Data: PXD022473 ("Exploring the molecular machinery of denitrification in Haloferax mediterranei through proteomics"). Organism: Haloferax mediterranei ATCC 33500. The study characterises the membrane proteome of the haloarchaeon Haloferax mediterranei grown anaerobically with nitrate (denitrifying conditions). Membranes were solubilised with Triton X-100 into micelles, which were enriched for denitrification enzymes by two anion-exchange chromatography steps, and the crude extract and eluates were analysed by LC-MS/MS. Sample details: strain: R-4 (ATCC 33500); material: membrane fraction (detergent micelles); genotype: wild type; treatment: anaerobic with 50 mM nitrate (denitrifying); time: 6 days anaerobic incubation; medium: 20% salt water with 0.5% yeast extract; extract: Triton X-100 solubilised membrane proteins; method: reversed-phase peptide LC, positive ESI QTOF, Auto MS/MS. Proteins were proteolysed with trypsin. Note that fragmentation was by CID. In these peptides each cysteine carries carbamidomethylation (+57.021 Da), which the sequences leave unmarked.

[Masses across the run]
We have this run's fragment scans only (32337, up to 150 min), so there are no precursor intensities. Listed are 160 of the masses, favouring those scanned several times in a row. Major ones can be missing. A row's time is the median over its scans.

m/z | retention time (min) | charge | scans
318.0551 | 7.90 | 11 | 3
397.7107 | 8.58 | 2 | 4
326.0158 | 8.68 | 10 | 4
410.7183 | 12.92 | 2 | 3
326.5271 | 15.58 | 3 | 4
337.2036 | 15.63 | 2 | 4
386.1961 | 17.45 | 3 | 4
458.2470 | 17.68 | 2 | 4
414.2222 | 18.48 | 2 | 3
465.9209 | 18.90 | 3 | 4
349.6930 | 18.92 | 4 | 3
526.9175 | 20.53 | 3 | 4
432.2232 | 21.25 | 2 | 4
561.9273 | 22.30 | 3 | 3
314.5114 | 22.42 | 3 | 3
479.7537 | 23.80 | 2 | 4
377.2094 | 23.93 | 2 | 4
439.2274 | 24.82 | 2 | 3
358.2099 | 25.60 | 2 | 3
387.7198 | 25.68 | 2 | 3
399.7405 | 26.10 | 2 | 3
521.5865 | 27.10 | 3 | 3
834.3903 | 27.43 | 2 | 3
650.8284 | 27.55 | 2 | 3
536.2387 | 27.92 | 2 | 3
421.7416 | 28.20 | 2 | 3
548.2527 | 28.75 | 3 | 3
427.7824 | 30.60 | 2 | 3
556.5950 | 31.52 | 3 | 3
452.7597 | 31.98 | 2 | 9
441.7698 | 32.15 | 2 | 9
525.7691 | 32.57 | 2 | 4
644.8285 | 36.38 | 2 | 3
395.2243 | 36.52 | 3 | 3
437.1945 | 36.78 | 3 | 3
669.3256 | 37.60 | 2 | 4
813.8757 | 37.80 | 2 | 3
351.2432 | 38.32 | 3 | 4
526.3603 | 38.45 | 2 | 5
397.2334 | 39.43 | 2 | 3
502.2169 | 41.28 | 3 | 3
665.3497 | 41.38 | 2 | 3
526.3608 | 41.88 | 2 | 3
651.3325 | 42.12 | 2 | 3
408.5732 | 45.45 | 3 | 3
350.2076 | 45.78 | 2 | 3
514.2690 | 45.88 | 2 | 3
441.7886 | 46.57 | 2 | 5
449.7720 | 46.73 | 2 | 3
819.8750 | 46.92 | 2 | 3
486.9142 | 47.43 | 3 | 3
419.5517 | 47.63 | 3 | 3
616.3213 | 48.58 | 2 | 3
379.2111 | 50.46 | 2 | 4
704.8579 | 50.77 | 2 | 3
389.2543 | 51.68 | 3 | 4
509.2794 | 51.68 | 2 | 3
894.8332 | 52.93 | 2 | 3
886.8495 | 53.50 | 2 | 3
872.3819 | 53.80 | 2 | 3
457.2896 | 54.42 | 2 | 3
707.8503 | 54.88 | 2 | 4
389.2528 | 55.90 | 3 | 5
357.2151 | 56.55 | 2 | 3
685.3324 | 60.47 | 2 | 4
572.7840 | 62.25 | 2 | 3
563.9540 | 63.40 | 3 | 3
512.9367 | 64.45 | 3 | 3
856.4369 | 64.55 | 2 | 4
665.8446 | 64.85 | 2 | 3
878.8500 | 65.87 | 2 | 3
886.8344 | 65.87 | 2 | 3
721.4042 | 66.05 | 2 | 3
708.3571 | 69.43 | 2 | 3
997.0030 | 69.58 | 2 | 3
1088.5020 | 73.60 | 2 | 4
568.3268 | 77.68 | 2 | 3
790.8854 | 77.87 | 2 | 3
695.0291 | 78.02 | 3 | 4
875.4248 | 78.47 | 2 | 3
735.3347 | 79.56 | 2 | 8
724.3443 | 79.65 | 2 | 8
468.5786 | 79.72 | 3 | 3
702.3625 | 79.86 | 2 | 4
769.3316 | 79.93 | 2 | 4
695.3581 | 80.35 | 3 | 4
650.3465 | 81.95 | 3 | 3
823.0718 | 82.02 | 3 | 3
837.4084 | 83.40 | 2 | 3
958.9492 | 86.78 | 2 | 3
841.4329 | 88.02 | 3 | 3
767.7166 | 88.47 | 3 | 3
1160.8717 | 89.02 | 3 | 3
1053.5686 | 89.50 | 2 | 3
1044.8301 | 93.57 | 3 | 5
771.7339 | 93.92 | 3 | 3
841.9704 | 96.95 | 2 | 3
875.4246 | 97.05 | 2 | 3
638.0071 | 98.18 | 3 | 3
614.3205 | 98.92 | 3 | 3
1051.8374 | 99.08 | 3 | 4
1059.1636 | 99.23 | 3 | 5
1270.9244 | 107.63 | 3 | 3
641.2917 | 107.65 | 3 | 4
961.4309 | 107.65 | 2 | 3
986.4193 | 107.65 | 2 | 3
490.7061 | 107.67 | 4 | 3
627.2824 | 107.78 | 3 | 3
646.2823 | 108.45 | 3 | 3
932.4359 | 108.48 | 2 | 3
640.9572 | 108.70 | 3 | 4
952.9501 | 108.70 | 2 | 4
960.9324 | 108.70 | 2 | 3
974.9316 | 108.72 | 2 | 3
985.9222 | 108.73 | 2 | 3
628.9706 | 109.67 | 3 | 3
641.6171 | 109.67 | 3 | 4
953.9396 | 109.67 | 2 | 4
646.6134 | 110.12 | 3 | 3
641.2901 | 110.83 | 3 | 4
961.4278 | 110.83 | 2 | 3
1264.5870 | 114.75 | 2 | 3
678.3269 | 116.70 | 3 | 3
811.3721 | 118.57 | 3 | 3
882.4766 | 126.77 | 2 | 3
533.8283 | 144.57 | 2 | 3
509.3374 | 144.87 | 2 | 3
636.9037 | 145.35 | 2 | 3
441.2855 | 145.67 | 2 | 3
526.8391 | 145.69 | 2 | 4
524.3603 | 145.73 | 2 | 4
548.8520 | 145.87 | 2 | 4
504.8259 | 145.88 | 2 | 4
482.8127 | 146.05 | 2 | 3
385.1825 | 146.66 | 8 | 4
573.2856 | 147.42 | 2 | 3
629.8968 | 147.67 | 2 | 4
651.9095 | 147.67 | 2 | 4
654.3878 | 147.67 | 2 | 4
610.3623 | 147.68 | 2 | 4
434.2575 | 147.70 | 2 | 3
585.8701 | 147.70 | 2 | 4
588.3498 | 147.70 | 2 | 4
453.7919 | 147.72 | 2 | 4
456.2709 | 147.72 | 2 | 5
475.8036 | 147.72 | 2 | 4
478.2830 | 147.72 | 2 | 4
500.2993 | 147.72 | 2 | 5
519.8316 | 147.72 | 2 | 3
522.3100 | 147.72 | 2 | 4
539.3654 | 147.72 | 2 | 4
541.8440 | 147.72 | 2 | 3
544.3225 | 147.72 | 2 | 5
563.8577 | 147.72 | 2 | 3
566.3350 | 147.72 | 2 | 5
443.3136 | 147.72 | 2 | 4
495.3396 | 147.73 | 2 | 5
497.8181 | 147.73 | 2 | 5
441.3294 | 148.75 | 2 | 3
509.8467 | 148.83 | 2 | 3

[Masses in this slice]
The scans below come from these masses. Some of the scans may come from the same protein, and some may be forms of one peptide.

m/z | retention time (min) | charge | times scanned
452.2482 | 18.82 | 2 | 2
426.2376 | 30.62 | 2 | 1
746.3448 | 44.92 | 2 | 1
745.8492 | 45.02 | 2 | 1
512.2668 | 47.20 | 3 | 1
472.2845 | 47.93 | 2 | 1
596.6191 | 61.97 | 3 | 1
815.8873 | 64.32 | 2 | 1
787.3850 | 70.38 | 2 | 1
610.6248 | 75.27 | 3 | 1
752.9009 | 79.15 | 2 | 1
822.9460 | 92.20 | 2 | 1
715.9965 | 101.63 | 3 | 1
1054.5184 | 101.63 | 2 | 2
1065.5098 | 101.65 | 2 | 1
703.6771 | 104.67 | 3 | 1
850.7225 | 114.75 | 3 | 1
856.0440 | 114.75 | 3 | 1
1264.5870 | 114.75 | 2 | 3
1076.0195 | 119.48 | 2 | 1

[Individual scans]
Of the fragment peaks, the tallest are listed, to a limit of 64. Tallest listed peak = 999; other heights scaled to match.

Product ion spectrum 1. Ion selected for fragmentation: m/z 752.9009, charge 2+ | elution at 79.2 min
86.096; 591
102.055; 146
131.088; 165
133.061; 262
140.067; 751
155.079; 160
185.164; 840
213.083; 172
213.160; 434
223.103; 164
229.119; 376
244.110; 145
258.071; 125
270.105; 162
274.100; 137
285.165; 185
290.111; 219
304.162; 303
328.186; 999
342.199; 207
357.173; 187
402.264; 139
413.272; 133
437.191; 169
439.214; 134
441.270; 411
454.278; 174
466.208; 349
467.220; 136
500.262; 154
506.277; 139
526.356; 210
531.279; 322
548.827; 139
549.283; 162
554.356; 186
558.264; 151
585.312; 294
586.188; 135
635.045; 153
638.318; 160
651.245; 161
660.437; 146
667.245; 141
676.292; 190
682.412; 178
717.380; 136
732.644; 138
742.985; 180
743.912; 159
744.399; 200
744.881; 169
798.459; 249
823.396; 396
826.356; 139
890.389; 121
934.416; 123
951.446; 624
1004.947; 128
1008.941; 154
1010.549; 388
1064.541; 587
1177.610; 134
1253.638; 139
Peptide call: VLDILQYENIER - confident, 99%
Protein: Chromosome segregation protein SMC (HFX_6156, I3RAM0)
Fragment assignments:
* 86.096 = imm. L/I
* 102.055 = imm. E
* 185.164 = a2
* 213.160 = b2
* 229.119 = LD internal
* 304.162 = y2
* 328.186 = b3
* 342.199 = LDI internal
* 413.272 = a4
* 441.270 = b4
* 467.220 = y7-18(2+)
* 526.356 = a5
* 531.279 = y4
* 554.356 = b5
* 638.318 = y10-17(2+)
* 682.412 = b6
* 743.912 = precursor-18(2+)
* 744.399 = precursor-17(2+)
* 823.396 = y6
* 934.416 = y7-17
* 951.446 = y7
* 1064.541 = y8
* 1177.610 = y9

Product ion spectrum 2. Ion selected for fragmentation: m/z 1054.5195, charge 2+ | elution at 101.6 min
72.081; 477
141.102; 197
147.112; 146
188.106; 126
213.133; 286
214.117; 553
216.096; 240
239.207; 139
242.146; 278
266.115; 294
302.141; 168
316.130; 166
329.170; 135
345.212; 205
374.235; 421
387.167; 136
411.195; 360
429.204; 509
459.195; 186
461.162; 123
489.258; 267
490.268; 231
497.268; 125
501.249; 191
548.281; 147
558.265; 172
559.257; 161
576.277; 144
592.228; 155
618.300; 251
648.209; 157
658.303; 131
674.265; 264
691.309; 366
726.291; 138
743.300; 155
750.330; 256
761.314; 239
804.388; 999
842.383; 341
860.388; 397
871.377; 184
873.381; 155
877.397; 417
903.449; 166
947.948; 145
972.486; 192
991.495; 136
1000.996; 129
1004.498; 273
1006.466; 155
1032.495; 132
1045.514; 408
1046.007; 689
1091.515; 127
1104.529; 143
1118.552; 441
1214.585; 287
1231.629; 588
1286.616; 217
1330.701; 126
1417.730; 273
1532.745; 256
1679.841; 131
Peptide call: VNNTFDSVLNTVWEDNLK - confident, 99%
Protein: A-type ATP synthase subunit E (atpE, I3R1C8)
Fragment assignments:
* 72.081 = imm. V
* 147.112 = y1
* 214.117 = b2
* 216.096 = NT internal
* 374.235 = y3
* 411.195 = b4-18
* 429.204 = b4
* 489.258 = y4
* 548.281 = a5
* 558.265 = b5-18
* 559.257 = b5-17
* 576.277 = b5
* 618.300 = y5
* 674.265 = b6-17
* 691.309 = b6
* 761.314 = b7-17
* 804.388 = y6
* 860.388 = b8-17
* 877.397 = b8
* 903.449 = y7
* 947.948 = y16(2+)
* 972.486 = b9-18
* 1004.498 = y8
* 1045.514 = precursor-18(2+)
* 1046.007 = precursor-17(2+)
* 1104.529 = b10
* 1118.552 = y9
* 1214.585 = y10-17
* 1231.629 = y10
* 1286.616 = b12-18
* 1330.701 = y11
* 1417.730 = y12
* 1532.745 = y13
* 1679.841 = y14

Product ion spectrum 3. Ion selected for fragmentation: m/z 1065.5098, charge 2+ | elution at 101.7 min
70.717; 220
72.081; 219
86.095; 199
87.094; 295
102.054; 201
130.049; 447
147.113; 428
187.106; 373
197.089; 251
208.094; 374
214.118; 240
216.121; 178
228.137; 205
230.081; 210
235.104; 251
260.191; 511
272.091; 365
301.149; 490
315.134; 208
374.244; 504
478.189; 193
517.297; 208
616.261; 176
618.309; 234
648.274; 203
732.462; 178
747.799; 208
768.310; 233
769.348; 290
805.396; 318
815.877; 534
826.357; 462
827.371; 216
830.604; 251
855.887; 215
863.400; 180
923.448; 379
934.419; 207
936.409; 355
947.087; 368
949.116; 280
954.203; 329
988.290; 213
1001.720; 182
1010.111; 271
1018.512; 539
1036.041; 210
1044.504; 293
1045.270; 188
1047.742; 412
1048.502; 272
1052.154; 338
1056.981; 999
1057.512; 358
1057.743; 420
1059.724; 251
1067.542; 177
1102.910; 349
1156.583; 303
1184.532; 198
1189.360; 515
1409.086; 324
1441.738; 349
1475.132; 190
Peptide call: none found

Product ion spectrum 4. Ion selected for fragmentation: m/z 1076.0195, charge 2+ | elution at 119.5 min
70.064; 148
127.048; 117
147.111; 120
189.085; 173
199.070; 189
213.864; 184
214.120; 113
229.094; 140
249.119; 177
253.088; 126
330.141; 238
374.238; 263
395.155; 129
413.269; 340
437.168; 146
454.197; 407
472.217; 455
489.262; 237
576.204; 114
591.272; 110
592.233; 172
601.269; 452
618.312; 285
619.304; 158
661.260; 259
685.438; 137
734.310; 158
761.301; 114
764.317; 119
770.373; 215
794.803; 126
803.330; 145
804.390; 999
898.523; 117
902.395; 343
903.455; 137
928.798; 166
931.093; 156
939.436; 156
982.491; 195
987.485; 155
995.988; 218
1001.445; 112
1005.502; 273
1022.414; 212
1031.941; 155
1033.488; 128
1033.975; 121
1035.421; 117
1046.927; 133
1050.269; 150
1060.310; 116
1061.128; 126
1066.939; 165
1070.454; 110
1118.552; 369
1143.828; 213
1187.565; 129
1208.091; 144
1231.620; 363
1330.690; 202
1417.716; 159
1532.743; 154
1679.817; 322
Against scan 2, this peptide measures about 43.00 Da heavier. Shared peaks include that scan's y6, y7, y9, y10, y11, y12, y13 and y14. Shifted by that mass: scan 2's b6 to 734.310.
Peptide call: (carb)-VNNTFDSVLNTVWEDNLK - leaning, 80%
Protein: A-type ATP synthase subunit E (atpE, I3R1C8), if the peptide is right
Fragment assignments:
* 147.111 = y1
* 330.141 = NNT internal
* 374.238 = y3
* 454.197 = b4-18
* 472.217 = b4
* 489.262 = y4
* 601.269 = b5-18
* 618.312 = y5
* 734.310 = b6
* 803.330 = b7-18
* 804.390 = y6
* 902.395 = b8-18
* 903.455 = y7
* 939.436 = y16-17(2+)
* 987.485 = y8-17
* 995.988 = y17-18(2+)
* 1033.488 = b9
* 1118.552 = y9
* 1231.620 = y10
* 1330.690 = y11
* 1417.716 = y12
* 1532.743 = y13
* 1679.817 = y14

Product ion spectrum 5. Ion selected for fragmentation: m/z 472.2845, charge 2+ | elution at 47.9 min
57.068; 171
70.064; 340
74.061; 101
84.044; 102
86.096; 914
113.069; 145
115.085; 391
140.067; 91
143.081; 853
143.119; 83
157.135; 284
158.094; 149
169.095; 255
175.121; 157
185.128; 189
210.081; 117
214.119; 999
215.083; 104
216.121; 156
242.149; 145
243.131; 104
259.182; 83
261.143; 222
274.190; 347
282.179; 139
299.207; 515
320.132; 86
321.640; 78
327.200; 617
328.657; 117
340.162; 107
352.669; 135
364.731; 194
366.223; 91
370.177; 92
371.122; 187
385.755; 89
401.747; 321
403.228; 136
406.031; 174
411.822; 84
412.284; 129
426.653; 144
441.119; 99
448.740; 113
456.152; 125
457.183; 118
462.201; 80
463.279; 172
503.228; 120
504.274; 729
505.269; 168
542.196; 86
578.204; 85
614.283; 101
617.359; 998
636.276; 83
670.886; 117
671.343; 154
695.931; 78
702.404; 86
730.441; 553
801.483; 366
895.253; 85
Peptide call: AAALLTEVR - confident, 99%
Protein: Replication factor A (rpaC, I3R4G5)
Fragment assignments:
* 74.061 = imm. T
* 84.044 = imm. E-18
* 86.096 = imm. L/I
* 115.085 = a2
* 143.081 = b2
* 158.094 = y1-17
* 175.121 = y1
* 185.128 = AL internal
* 214.119 = b3
* 274.190 = y2
* 299.207 = a4
* 327.200 = b4
* 403.228 = y3
* 463.279 = precursor-18(2+)
* 504.274 = y4
* 617.359 = y5
* 730.441 = y6
* 801.483 = y7

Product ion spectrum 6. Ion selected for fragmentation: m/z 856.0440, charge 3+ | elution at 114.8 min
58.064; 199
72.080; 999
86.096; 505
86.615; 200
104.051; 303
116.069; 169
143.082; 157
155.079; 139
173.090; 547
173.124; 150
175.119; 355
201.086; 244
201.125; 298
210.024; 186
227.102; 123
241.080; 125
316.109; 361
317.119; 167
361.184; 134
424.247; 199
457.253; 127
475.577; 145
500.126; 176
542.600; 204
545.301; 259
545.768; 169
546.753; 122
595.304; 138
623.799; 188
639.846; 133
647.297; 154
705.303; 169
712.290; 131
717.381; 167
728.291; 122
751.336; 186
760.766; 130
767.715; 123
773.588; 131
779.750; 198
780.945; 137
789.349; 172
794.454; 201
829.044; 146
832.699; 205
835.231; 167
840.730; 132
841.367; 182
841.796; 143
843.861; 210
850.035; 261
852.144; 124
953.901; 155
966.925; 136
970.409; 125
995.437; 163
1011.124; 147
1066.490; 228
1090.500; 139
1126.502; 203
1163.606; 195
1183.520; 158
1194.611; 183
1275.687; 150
Peptide call: no confident match

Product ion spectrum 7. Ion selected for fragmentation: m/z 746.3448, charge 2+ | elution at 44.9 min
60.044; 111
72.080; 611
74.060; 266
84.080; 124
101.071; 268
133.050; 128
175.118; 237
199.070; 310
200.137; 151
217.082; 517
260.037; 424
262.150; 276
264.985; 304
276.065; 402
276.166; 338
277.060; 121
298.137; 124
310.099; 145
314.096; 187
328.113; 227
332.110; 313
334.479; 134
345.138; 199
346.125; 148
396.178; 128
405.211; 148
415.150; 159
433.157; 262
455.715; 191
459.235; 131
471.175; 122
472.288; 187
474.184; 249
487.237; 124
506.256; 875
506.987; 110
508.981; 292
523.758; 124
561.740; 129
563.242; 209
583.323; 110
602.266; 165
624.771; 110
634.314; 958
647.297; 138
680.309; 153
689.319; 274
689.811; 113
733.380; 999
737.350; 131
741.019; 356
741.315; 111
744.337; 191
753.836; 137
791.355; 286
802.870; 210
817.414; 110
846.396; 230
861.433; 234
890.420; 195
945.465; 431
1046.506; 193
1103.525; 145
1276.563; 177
Peptide call: DCLGGVVVEGEN(deam)SR - fairly confident, 95%
Protein: A-type ATP synthase subunit E (atpE, I3R1C8)
Fragment assignments:
* 60.044 = imm. S
* 72.080 = imm. V
* 175.118 = y1
* 262.150 = y2
* 276.065 = b2
* 314.096 = EN(deam)S-18 internal
* 332.110 = EN(deam)S internal
* 396.178 = y7(2+)
* 523.758 = y10(2+)
* 563.242 = y5
* 602.266 = b6
* 680.309 = y13-17(2+)
* 737.350 = precursor-18(2+)
* 791.355 = y7
* 890.420 = y8
* 1046.506 = y10
* 1103.525 = y11

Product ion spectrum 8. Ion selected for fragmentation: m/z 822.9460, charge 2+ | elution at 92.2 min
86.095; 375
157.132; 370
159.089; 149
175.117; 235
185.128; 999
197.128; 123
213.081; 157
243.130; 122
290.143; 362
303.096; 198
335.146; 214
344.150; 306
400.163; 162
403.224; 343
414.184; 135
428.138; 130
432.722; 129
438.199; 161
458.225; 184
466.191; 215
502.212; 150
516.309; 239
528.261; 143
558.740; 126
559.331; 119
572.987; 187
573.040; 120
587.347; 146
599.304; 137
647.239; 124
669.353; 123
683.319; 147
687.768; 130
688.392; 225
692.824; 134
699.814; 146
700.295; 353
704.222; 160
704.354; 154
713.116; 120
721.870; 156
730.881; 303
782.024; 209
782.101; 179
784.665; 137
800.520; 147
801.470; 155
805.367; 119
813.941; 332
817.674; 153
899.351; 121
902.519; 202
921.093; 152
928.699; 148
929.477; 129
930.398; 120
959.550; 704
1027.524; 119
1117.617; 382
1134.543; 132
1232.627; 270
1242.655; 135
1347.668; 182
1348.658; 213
Peptide call: AILDDGTGTLTAILDR - confident, 99%
Protein: Replication factor A (rpaC, I3R4G5)
Fragment assignments:
* 86.095 = imm. L/I
* 157.132 = a2
* 175.117 = y1
* 185.128 = b2
* 290.143 = y2
* 403.224 = y3
* 516.309 = y4
* 528.261 = b5
* 587.347 = y5
* 688.392 = y6
* 721.870 = y14-18(2+)
* 730.881 = y14(2+)
* 801.470 = y7
* 813.941 = precursor-18(2+)
* 902.519 = y8
* 959.550 = y9
* 1117.617 = y11
* 1232.627 = y12
* 1242.655 = b13
* 1347.668 = y13

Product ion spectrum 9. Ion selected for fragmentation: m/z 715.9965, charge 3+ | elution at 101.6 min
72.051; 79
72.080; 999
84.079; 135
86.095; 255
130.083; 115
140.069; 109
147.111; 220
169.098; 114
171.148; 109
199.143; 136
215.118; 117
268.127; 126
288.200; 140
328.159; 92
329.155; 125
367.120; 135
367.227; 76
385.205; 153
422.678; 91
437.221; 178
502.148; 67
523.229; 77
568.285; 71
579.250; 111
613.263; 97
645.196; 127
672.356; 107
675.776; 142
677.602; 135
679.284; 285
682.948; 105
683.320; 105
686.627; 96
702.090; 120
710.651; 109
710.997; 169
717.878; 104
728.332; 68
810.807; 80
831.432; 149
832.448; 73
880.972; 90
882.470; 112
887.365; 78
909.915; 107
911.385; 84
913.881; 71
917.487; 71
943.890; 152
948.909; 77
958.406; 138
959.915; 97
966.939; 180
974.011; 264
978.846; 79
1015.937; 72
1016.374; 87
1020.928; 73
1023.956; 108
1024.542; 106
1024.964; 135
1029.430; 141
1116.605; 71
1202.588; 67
Peptide call: unidentified

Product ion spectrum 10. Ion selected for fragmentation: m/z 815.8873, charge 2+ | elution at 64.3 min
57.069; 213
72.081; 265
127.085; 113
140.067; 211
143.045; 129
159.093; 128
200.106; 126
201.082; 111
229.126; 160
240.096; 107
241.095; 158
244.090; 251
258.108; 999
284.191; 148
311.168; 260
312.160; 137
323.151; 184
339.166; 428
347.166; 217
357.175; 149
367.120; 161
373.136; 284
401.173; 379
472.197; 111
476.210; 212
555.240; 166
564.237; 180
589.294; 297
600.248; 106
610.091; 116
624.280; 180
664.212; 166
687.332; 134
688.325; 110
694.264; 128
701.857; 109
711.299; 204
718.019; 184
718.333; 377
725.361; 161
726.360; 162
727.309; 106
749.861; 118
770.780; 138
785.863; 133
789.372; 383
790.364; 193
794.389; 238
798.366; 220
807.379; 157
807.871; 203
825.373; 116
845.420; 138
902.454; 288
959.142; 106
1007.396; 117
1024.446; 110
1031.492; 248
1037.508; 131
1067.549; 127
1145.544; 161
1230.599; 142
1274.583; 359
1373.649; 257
Peptide call: EQVENELAELEGDR - fairly confident, 90%
Protein: A-type ATP synthase subunit E (atpE, I3R1C8)
Fragment assignments:
* 72.081 = imm. V
* 240.096 = b2-18
* 244.090 = EN internal
* 258.108 = b2
* 339.166 = b3-18
* 347.166 = y3
* 357.175 = b3
* 373.136 = ENE internal
* 476.210 = y4
* 589.294 = y5
* 687.332 = y12(2+)
* 711.299 = b6-18
* 718.333 = y6
* 789.372 = y7
* 807.379 = precursor-17(2+)
* 825.373 = b7-17
* 902.454 = y8
* 1024.446 = b9-18
* 1031.492 = y9
* 1145.544 = y10
* 1274.583 = y11
* 1373.649 = y12

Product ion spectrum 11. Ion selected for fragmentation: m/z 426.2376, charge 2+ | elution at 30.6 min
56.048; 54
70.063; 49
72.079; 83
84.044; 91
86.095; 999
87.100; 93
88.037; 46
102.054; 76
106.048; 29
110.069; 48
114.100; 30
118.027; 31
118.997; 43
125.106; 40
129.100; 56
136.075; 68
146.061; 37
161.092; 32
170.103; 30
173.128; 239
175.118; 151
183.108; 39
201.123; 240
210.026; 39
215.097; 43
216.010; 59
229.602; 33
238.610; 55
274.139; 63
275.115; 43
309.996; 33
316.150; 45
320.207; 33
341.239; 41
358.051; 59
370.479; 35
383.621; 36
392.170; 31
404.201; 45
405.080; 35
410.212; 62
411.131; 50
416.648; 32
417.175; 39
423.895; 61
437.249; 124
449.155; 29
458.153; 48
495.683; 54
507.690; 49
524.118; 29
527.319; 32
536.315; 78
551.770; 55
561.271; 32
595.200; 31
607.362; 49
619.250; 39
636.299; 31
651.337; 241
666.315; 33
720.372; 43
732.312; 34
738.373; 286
Peptide call: LSDVYVR - fairly confident, 90%
Protein: Replication factor A (rpaC, I3R4G5)
Fragment assignments:
* 72.079 = imm. V
* 86.095 = imm. L/I
* 87.100 = imm. L/I iso1
* 88.037 = imm. D
* 136.075 = imm. Y
* 173.128 = a2
* 175.118 = y1
* 201.123 = b2
* 316.150 = b3
* 437.249 = y3
* 536.315 = y4
* 651.337 = y5
* 720.372 = y6-18
* 738.373 = y6

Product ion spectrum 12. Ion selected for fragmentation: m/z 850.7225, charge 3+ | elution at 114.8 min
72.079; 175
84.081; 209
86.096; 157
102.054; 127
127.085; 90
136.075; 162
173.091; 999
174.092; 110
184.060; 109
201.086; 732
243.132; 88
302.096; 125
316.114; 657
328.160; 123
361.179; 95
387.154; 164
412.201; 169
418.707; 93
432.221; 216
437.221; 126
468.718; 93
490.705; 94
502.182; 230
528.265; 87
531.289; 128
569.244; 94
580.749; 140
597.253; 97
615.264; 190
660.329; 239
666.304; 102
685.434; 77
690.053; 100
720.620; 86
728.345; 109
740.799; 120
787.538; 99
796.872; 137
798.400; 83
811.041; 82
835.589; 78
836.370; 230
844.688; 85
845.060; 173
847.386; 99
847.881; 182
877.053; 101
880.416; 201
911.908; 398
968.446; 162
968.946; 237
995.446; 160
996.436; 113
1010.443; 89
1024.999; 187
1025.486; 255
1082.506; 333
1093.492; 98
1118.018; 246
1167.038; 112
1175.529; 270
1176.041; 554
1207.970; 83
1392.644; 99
Peptide call: no peptide assigned

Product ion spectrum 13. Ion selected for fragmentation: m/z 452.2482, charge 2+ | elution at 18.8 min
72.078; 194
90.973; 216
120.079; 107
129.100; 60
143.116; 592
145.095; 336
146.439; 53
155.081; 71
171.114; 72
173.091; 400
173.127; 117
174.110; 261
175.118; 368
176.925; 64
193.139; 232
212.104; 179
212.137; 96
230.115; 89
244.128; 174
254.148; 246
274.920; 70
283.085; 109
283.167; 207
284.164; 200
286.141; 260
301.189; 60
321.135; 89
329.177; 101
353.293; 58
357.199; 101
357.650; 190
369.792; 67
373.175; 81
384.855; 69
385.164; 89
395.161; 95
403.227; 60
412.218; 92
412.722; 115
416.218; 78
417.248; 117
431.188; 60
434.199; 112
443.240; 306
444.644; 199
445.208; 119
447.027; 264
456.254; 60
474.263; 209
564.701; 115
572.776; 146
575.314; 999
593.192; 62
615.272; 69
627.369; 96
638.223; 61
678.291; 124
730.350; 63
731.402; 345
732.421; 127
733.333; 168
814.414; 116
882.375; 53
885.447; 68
Peptide call: ATGVTVEAR - leaning, 70%
Protein: Chromosome segregation protein SMC (HFX_6156, I3RAM0), if the peptide is right
Fragment assignments:
* 72.078 = imm. V
* 145.095 = a2
* 155.081 = b2-18
* 173.091 = b2
* 175.118 = y1
* 212.104 = b3-18
* 230.115 = b3
* 329.177 = b4
* 357.199 = y7-18(2+)
* 412.218 = b5-18
* 443.240 = precursor-18(2+)
* 456.254 = y4-18
* 474.263 = y4
* 575.314 = y5
* 731.402 = y7

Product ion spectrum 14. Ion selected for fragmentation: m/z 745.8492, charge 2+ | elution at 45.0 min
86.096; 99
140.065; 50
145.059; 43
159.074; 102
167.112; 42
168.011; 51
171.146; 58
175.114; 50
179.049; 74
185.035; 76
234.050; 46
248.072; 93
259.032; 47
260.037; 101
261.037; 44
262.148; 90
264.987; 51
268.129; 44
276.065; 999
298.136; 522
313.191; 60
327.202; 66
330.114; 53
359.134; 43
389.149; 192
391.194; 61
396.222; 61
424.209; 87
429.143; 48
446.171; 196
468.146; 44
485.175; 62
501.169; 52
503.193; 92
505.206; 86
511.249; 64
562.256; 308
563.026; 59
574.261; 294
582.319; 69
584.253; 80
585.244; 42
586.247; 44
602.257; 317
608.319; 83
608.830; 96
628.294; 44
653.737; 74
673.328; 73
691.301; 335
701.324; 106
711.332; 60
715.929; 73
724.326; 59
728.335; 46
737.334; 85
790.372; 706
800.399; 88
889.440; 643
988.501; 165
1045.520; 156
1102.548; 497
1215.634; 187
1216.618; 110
Compared with scan 7, this peptide measures about 0.99 Da lighter. The peaks in common include that scan's b2, b6 and y2. Moved by the same mass: scan 7's y5 to 562.256, y7 to 790.372, y8 to 889.440, y10 to 1045.520, y11 to 1102.548.
Peptide call: DCLGGVVVEGENSR - confident, 99%
Protein: A-type ATP synthase subunit E (atpE, I3R1C8)
Fragment assignments:
* 86.096 = imm. L/I
* 248.072 = a2
* 262.148 = y2
* 276.065 = b2
* 327.202 = LGGV internal
* 389.149 = b3
* 446.171 = b4
* 485.175 = b5-18
* 503.193 = b5
* 562.256 = y5
* 584.253 = b6-18
* 602.257 = b6
* 608.319 = y12(2+)
* 691.301 = y6
* 701.324 = b7
* 737.334 = precursor-17(2+)
* 790.372 = y7
* 800.399 = b8
* 889.440 = y8
* 988.501 = y9
* 1045.520 = y10
* 1102.548 = y11
* 1215.634 = y12

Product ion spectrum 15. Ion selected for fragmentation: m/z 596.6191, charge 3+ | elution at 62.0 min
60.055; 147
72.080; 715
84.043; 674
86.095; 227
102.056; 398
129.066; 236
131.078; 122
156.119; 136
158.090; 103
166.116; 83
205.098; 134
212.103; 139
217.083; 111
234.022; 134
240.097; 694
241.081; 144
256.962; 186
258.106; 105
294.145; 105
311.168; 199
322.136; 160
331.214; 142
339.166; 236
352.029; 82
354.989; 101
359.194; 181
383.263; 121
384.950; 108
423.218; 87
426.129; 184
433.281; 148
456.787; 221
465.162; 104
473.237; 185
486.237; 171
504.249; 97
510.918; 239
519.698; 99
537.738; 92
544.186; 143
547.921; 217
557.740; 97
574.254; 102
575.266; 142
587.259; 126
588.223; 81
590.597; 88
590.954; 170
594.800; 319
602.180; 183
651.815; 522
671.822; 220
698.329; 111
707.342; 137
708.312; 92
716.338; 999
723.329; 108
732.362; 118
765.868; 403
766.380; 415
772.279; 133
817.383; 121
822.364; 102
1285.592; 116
Peptide call: EQVEN(deam)ELAELEGDRR - tentative, 45%
Protein: A-type ATP synthase subunit E (atpE, I3R1C8), if the peptide is right
Fragment assignments:
* 72.080 = imm. V
* 84.043 = imm. E-18
* 86.095 = imm. L/I
* 102.056 = a1
* 158.090 = y1-17
* 166.116 = y2(2+)
* 240.097 = b2-18
* 241.081 = b2-17
* 258.106 = b2
* 331.214 = y2
* 339.166 = b3-18
* 473.237 = y8(2+)
* 486.237 = y4-17
* 510.918 = y13(3+)
* 590.954 = precursor-17(3+)
* 651.815 = y11(2+)
* 707.342 = y12-18(2+)
* 716.338 = y12(2+)
* 765.868 = y13(2+)
* 1285.592 = b11

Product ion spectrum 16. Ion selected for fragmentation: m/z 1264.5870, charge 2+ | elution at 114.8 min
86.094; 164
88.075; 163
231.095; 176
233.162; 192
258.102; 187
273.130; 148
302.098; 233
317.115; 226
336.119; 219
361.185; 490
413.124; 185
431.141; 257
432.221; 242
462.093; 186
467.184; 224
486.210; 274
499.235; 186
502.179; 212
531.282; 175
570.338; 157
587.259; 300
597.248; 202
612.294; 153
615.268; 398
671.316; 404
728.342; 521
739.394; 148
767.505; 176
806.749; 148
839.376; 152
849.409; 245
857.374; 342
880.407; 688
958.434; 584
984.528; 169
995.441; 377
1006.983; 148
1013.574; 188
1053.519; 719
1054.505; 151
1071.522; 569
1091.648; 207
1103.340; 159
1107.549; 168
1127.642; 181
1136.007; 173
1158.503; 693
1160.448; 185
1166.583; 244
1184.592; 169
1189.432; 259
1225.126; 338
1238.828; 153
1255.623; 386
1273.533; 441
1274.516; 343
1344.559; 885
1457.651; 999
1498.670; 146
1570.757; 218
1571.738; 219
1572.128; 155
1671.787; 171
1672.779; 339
Peptide call: AEDADLLETILADYDGYEVAGER - confident, 98%
Protein: A-type ATP synthase subunit E (atpE, I3R1C8)
Fragment assignments:
* 86.094 = imm. L/I
* 231.095 = ET internal
* 302.098 = DAD internal
* 336.119 = YDG internal
* 361.185 = y3
* 431.141 = EDAD internal
* 432.221 = y4
* 502.179 = b5
* 531.282 = y5
* 597.248 = b6-18
* 615.268 = b6
* 728.342 = b7
* 839.376 = b8-18
* 857.374 = b8
* 880.407 = y8
* 958.434 = b9
* 995.441 = y9
* 1053.519 = b10-18
* 1071.522 = b10
* 1158.503 = y10
* 1166.583 = b11-18
* 1184.592 = b11
* 1255.623 = b12
* 1273.533 = y11
* 1344.559 = y12
* 1457.651 = y13
* 1570.757 = y14
* 1671.787 = y15
* 1672.779 = y15 iso1

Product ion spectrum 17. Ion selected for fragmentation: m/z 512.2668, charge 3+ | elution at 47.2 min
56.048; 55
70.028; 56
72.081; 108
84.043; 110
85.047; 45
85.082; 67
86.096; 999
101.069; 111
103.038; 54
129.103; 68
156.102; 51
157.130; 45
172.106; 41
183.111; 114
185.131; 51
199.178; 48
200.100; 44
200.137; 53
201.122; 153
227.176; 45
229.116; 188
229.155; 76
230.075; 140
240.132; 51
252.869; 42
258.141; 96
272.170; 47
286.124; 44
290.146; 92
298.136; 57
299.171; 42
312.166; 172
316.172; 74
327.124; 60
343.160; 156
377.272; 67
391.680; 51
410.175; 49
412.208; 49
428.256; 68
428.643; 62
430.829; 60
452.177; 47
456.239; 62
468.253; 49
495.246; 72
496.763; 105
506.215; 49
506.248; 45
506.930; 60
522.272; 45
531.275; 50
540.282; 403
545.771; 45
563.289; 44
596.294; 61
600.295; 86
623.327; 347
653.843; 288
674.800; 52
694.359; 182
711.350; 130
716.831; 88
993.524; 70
Peptide call: LDNISGLQAPVHDR - fairly confident, 90%
Protein: Glycine dehydrogenase (gcvP1, I3R783)
Fragment assignments:
* 72.081 = imm. V
* 84.043 = imm. Q-17
* 86.096 = imm. L/I
* 101.069 = imm. Q
* 172.106 = QA-28 internal
* 200.100 = QA internal
* 201.122 = a2
* 229.116 = b2
* 230.075 = DN internal
* 240.132 = ISG-18 internal
* 258.141 = ISG internal
* 290.146 = y2
* 299.171 = GLQ internal
* 312.166 = y5(2+)
* 343.160 = b3
* 410.175 = y3-17
* 456.239 = b4
* 468.253 = y8(2+)
* 496.763 = y9(2+)
* 531.275 = y10-18(2+)
* 540.282 = y10(2+)
* 600.295 = b6
* 623.327 = y5
* 653.843 = y12(2+)
* 694.359 = y6
* 711.350 = y13(2+)

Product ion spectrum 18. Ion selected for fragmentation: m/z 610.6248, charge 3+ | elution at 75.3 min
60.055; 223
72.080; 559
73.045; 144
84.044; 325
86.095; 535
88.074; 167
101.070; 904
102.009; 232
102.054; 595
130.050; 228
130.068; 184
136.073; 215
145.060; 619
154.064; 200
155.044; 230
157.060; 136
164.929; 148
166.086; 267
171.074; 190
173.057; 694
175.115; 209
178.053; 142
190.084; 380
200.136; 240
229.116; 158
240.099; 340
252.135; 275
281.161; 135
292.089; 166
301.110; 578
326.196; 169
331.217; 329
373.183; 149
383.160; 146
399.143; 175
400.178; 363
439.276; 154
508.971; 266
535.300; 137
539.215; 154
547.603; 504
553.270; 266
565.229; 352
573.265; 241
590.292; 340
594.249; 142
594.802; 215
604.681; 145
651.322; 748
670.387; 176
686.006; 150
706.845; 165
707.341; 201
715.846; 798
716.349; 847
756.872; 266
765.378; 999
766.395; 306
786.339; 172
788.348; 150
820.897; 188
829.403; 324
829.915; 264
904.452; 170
Peptide call: (carb)-EQVENELAELEGDRR - tentative, 40%
Protein: A-type ATP synthase subunit E (atpE, I3R1C8), if the peptide is right
Fragment assignments:
* 72.080 = imm. V
* 84.044 = imm. E-18
* 86.095 = imm. L/I
* 101.070 = imm. Q
* 102.054 = imm. E
* 145.060 = a1
* 173.057 = b1
* 175.115 = y1
* 252.135 = y4(2+)
* 301.110 = b2
* 331.217 = y2
* 383.160 = b3-17
* 400.178 = b3
* 553.270 = y14(3+)
* 651.322 = y11(2+)
* 706.845 = y12-18(2+)
* 707.341 = y12-17(2+)
* 715.846 = y12(2+)
* 716.349 = y12(2+) iso1
* 756.872 = y13-17(2+)
* 765.378 = y13(2+)
* 820.897 = y14-17(2+)
* 829.403 = y14(2+)

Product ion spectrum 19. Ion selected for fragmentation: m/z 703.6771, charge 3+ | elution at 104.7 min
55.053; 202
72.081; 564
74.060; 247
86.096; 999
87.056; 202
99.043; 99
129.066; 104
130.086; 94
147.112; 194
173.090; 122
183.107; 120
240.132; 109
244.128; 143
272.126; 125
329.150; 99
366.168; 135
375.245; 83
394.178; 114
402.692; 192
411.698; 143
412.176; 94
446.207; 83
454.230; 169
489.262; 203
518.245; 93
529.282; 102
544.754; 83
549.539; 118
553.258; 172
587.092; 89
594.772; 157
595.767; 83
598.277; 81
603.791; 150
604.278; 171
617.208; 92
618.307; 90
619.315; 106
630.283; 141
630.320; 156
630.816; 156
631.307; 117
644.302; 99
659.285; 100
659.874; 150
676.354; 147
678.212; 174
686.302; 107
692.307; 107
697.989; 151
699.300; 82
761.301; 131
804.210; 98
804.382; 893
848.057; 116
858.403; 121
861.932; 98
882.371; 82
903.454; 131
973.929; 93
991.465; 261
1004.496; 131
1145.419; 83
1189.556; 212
Against scan 2, the neutral mass is about 0.99 Da heavier. Recurring here: that scan's y1, y4, y5, y6, y7 and y8.
Peptide call: VN(deam)NTFDSVLNTVWEDNLK - tentative, 60%; else VNN(deam)TFDSVLNTVWEDNLK - doubtful, 30%
Protein: A-type ATP synthase subunit E (atpE, I3R1C8)
Fragment assignments for the leading candidate:
* 72.081 = imm. V
* 74.060 = y1(2+)
* 86.096 = imm. L/I
* 87.056 = imm. N
* 130.086 = y1-17
* 147.112 = y1
* 329.150 = b3
* 394.178 = y6-17(2+)
* 402.692 = y6(2+)
* 412.176 = b4-18
* 489.262 = y4
* 618.307 = y5
* 697.989 = precursor-17(3+)
* 761.301 = b7-18
* 804.382 = y6
* 903.454 = y7
* 991.465 = b9
* 1004.496 = y8

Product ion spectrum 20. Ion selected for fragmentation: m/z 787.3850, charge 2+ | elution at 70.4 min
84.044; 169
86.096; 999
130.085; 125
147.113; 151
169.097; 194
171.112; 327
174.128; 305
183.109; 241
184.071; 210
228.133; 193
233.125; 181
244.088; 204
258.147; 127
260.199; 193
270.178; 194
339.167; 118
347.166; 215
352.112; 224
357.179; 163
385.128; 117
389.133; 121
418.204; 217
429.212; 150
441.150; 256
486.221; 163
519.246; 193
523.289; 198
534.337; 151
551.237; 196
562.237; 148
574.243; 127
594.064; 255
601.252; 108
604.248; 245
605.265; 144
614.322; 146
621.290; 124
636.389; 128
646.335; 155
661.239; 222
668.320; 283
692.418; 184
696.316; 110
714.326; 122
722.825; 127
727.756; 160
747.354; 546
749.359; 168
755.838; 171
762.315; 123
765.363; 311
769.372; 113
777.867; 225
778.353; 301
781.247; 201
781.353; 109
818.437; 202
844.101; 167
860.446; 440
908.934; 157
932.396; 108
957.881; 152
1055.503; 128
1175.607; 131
Peptide call: IGGEEDLIDLTAGDR - fairly confident, 90%
Protein: Replication factor A (rpaC, I3R4G5)
Fragment assignments:
* 84.044 = imm. E-18
* 86.096 = imm. L/I
* 171.112 = b2
* 228.133 = b3
* 339.167 = b4-18
* 347.166 = y3
* 357.179 = b4
* 418.204 = y4
* 486.221 = b5
* 519.246 = y5
* 601.252 = b6
* 614.322 = y6-18
* 696.316 = b7-18
* 714.326 = b7
* 747.354 = y7
* 860.446 = y8

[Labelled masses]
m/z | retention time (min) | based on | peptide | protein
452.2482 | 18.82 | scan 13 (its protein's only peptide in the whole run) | ATGVTVEAR (uncertain) | Chromosome segregation protein SMC (I3RAM0), if the peptide is right (rests on one peptide)
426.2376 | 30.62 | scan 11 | LSDVYVR | rpaC
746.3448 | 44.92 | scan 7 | DCLGGVVVEGEN(deam)SR | atpE
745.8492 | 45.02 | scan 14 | DCLGGVVVEGENSR | atpE
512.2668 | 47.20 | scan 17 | LDNISGLQAPVHDR | gcvP1
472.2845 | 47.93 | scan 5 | AAALLTEVR | rpaC
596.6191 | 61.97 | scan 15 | EQVEN(deam)ELAELEGDRR (only a guess) | atpE, if the peptide is right
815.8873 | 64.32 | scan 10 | EQVENELAELEGDR | atpE
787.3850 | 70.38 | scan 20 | IGGEEDLIDLTAGDR | rpaC
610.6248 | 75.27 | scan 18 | (carb)-EQVENELAELEGDRR (only a guess) | atpE, if the peptide is right
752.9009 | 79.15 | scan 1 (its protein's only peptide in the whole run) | VLDILQYENIER | Chromosome segregation protein SMC (I3RAM0) (rests on one peptide)
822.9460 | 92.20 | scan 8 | AILDDGTGTLTAILDR | rpaC
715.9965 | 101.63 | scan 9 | no label | -
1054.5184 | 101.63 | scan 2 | VNNTFDSVLNTVWEDNLK | atpE
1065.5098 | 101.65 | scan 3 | no label | -
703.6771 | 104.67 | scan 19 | VN(deam)NTFDSVLNTVWEDNLK (site uncertain) | atpE
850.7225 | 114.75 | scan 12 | no label | -
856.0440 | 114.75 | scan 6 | no label | -
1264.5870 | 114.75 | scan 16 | AEDADLLETILADYDGYEVAGER | atpE
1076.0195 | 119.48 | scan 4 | (carb)-VNNTFDSVLNTVWEDNLK (uncertain) | atpE, if the peptide is right

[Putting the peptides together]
- Scans 2, 7, 10, 14, 16 and 19: 4 peptides of A-type ATP synthase subunit E (atpE, I3R1C8). These scans cover residues 87-100, 128-164 and 167-184 of its 194 residues. Scans 4, 15 and 18 may belong here too.
- Scans 5, 8, 11 and 20: 4 peptides of Replication factor A (rpaC, I3R4G5). These scans cover residues 162-176, 232-238, 331-346 and 417-425 of its 426 residues.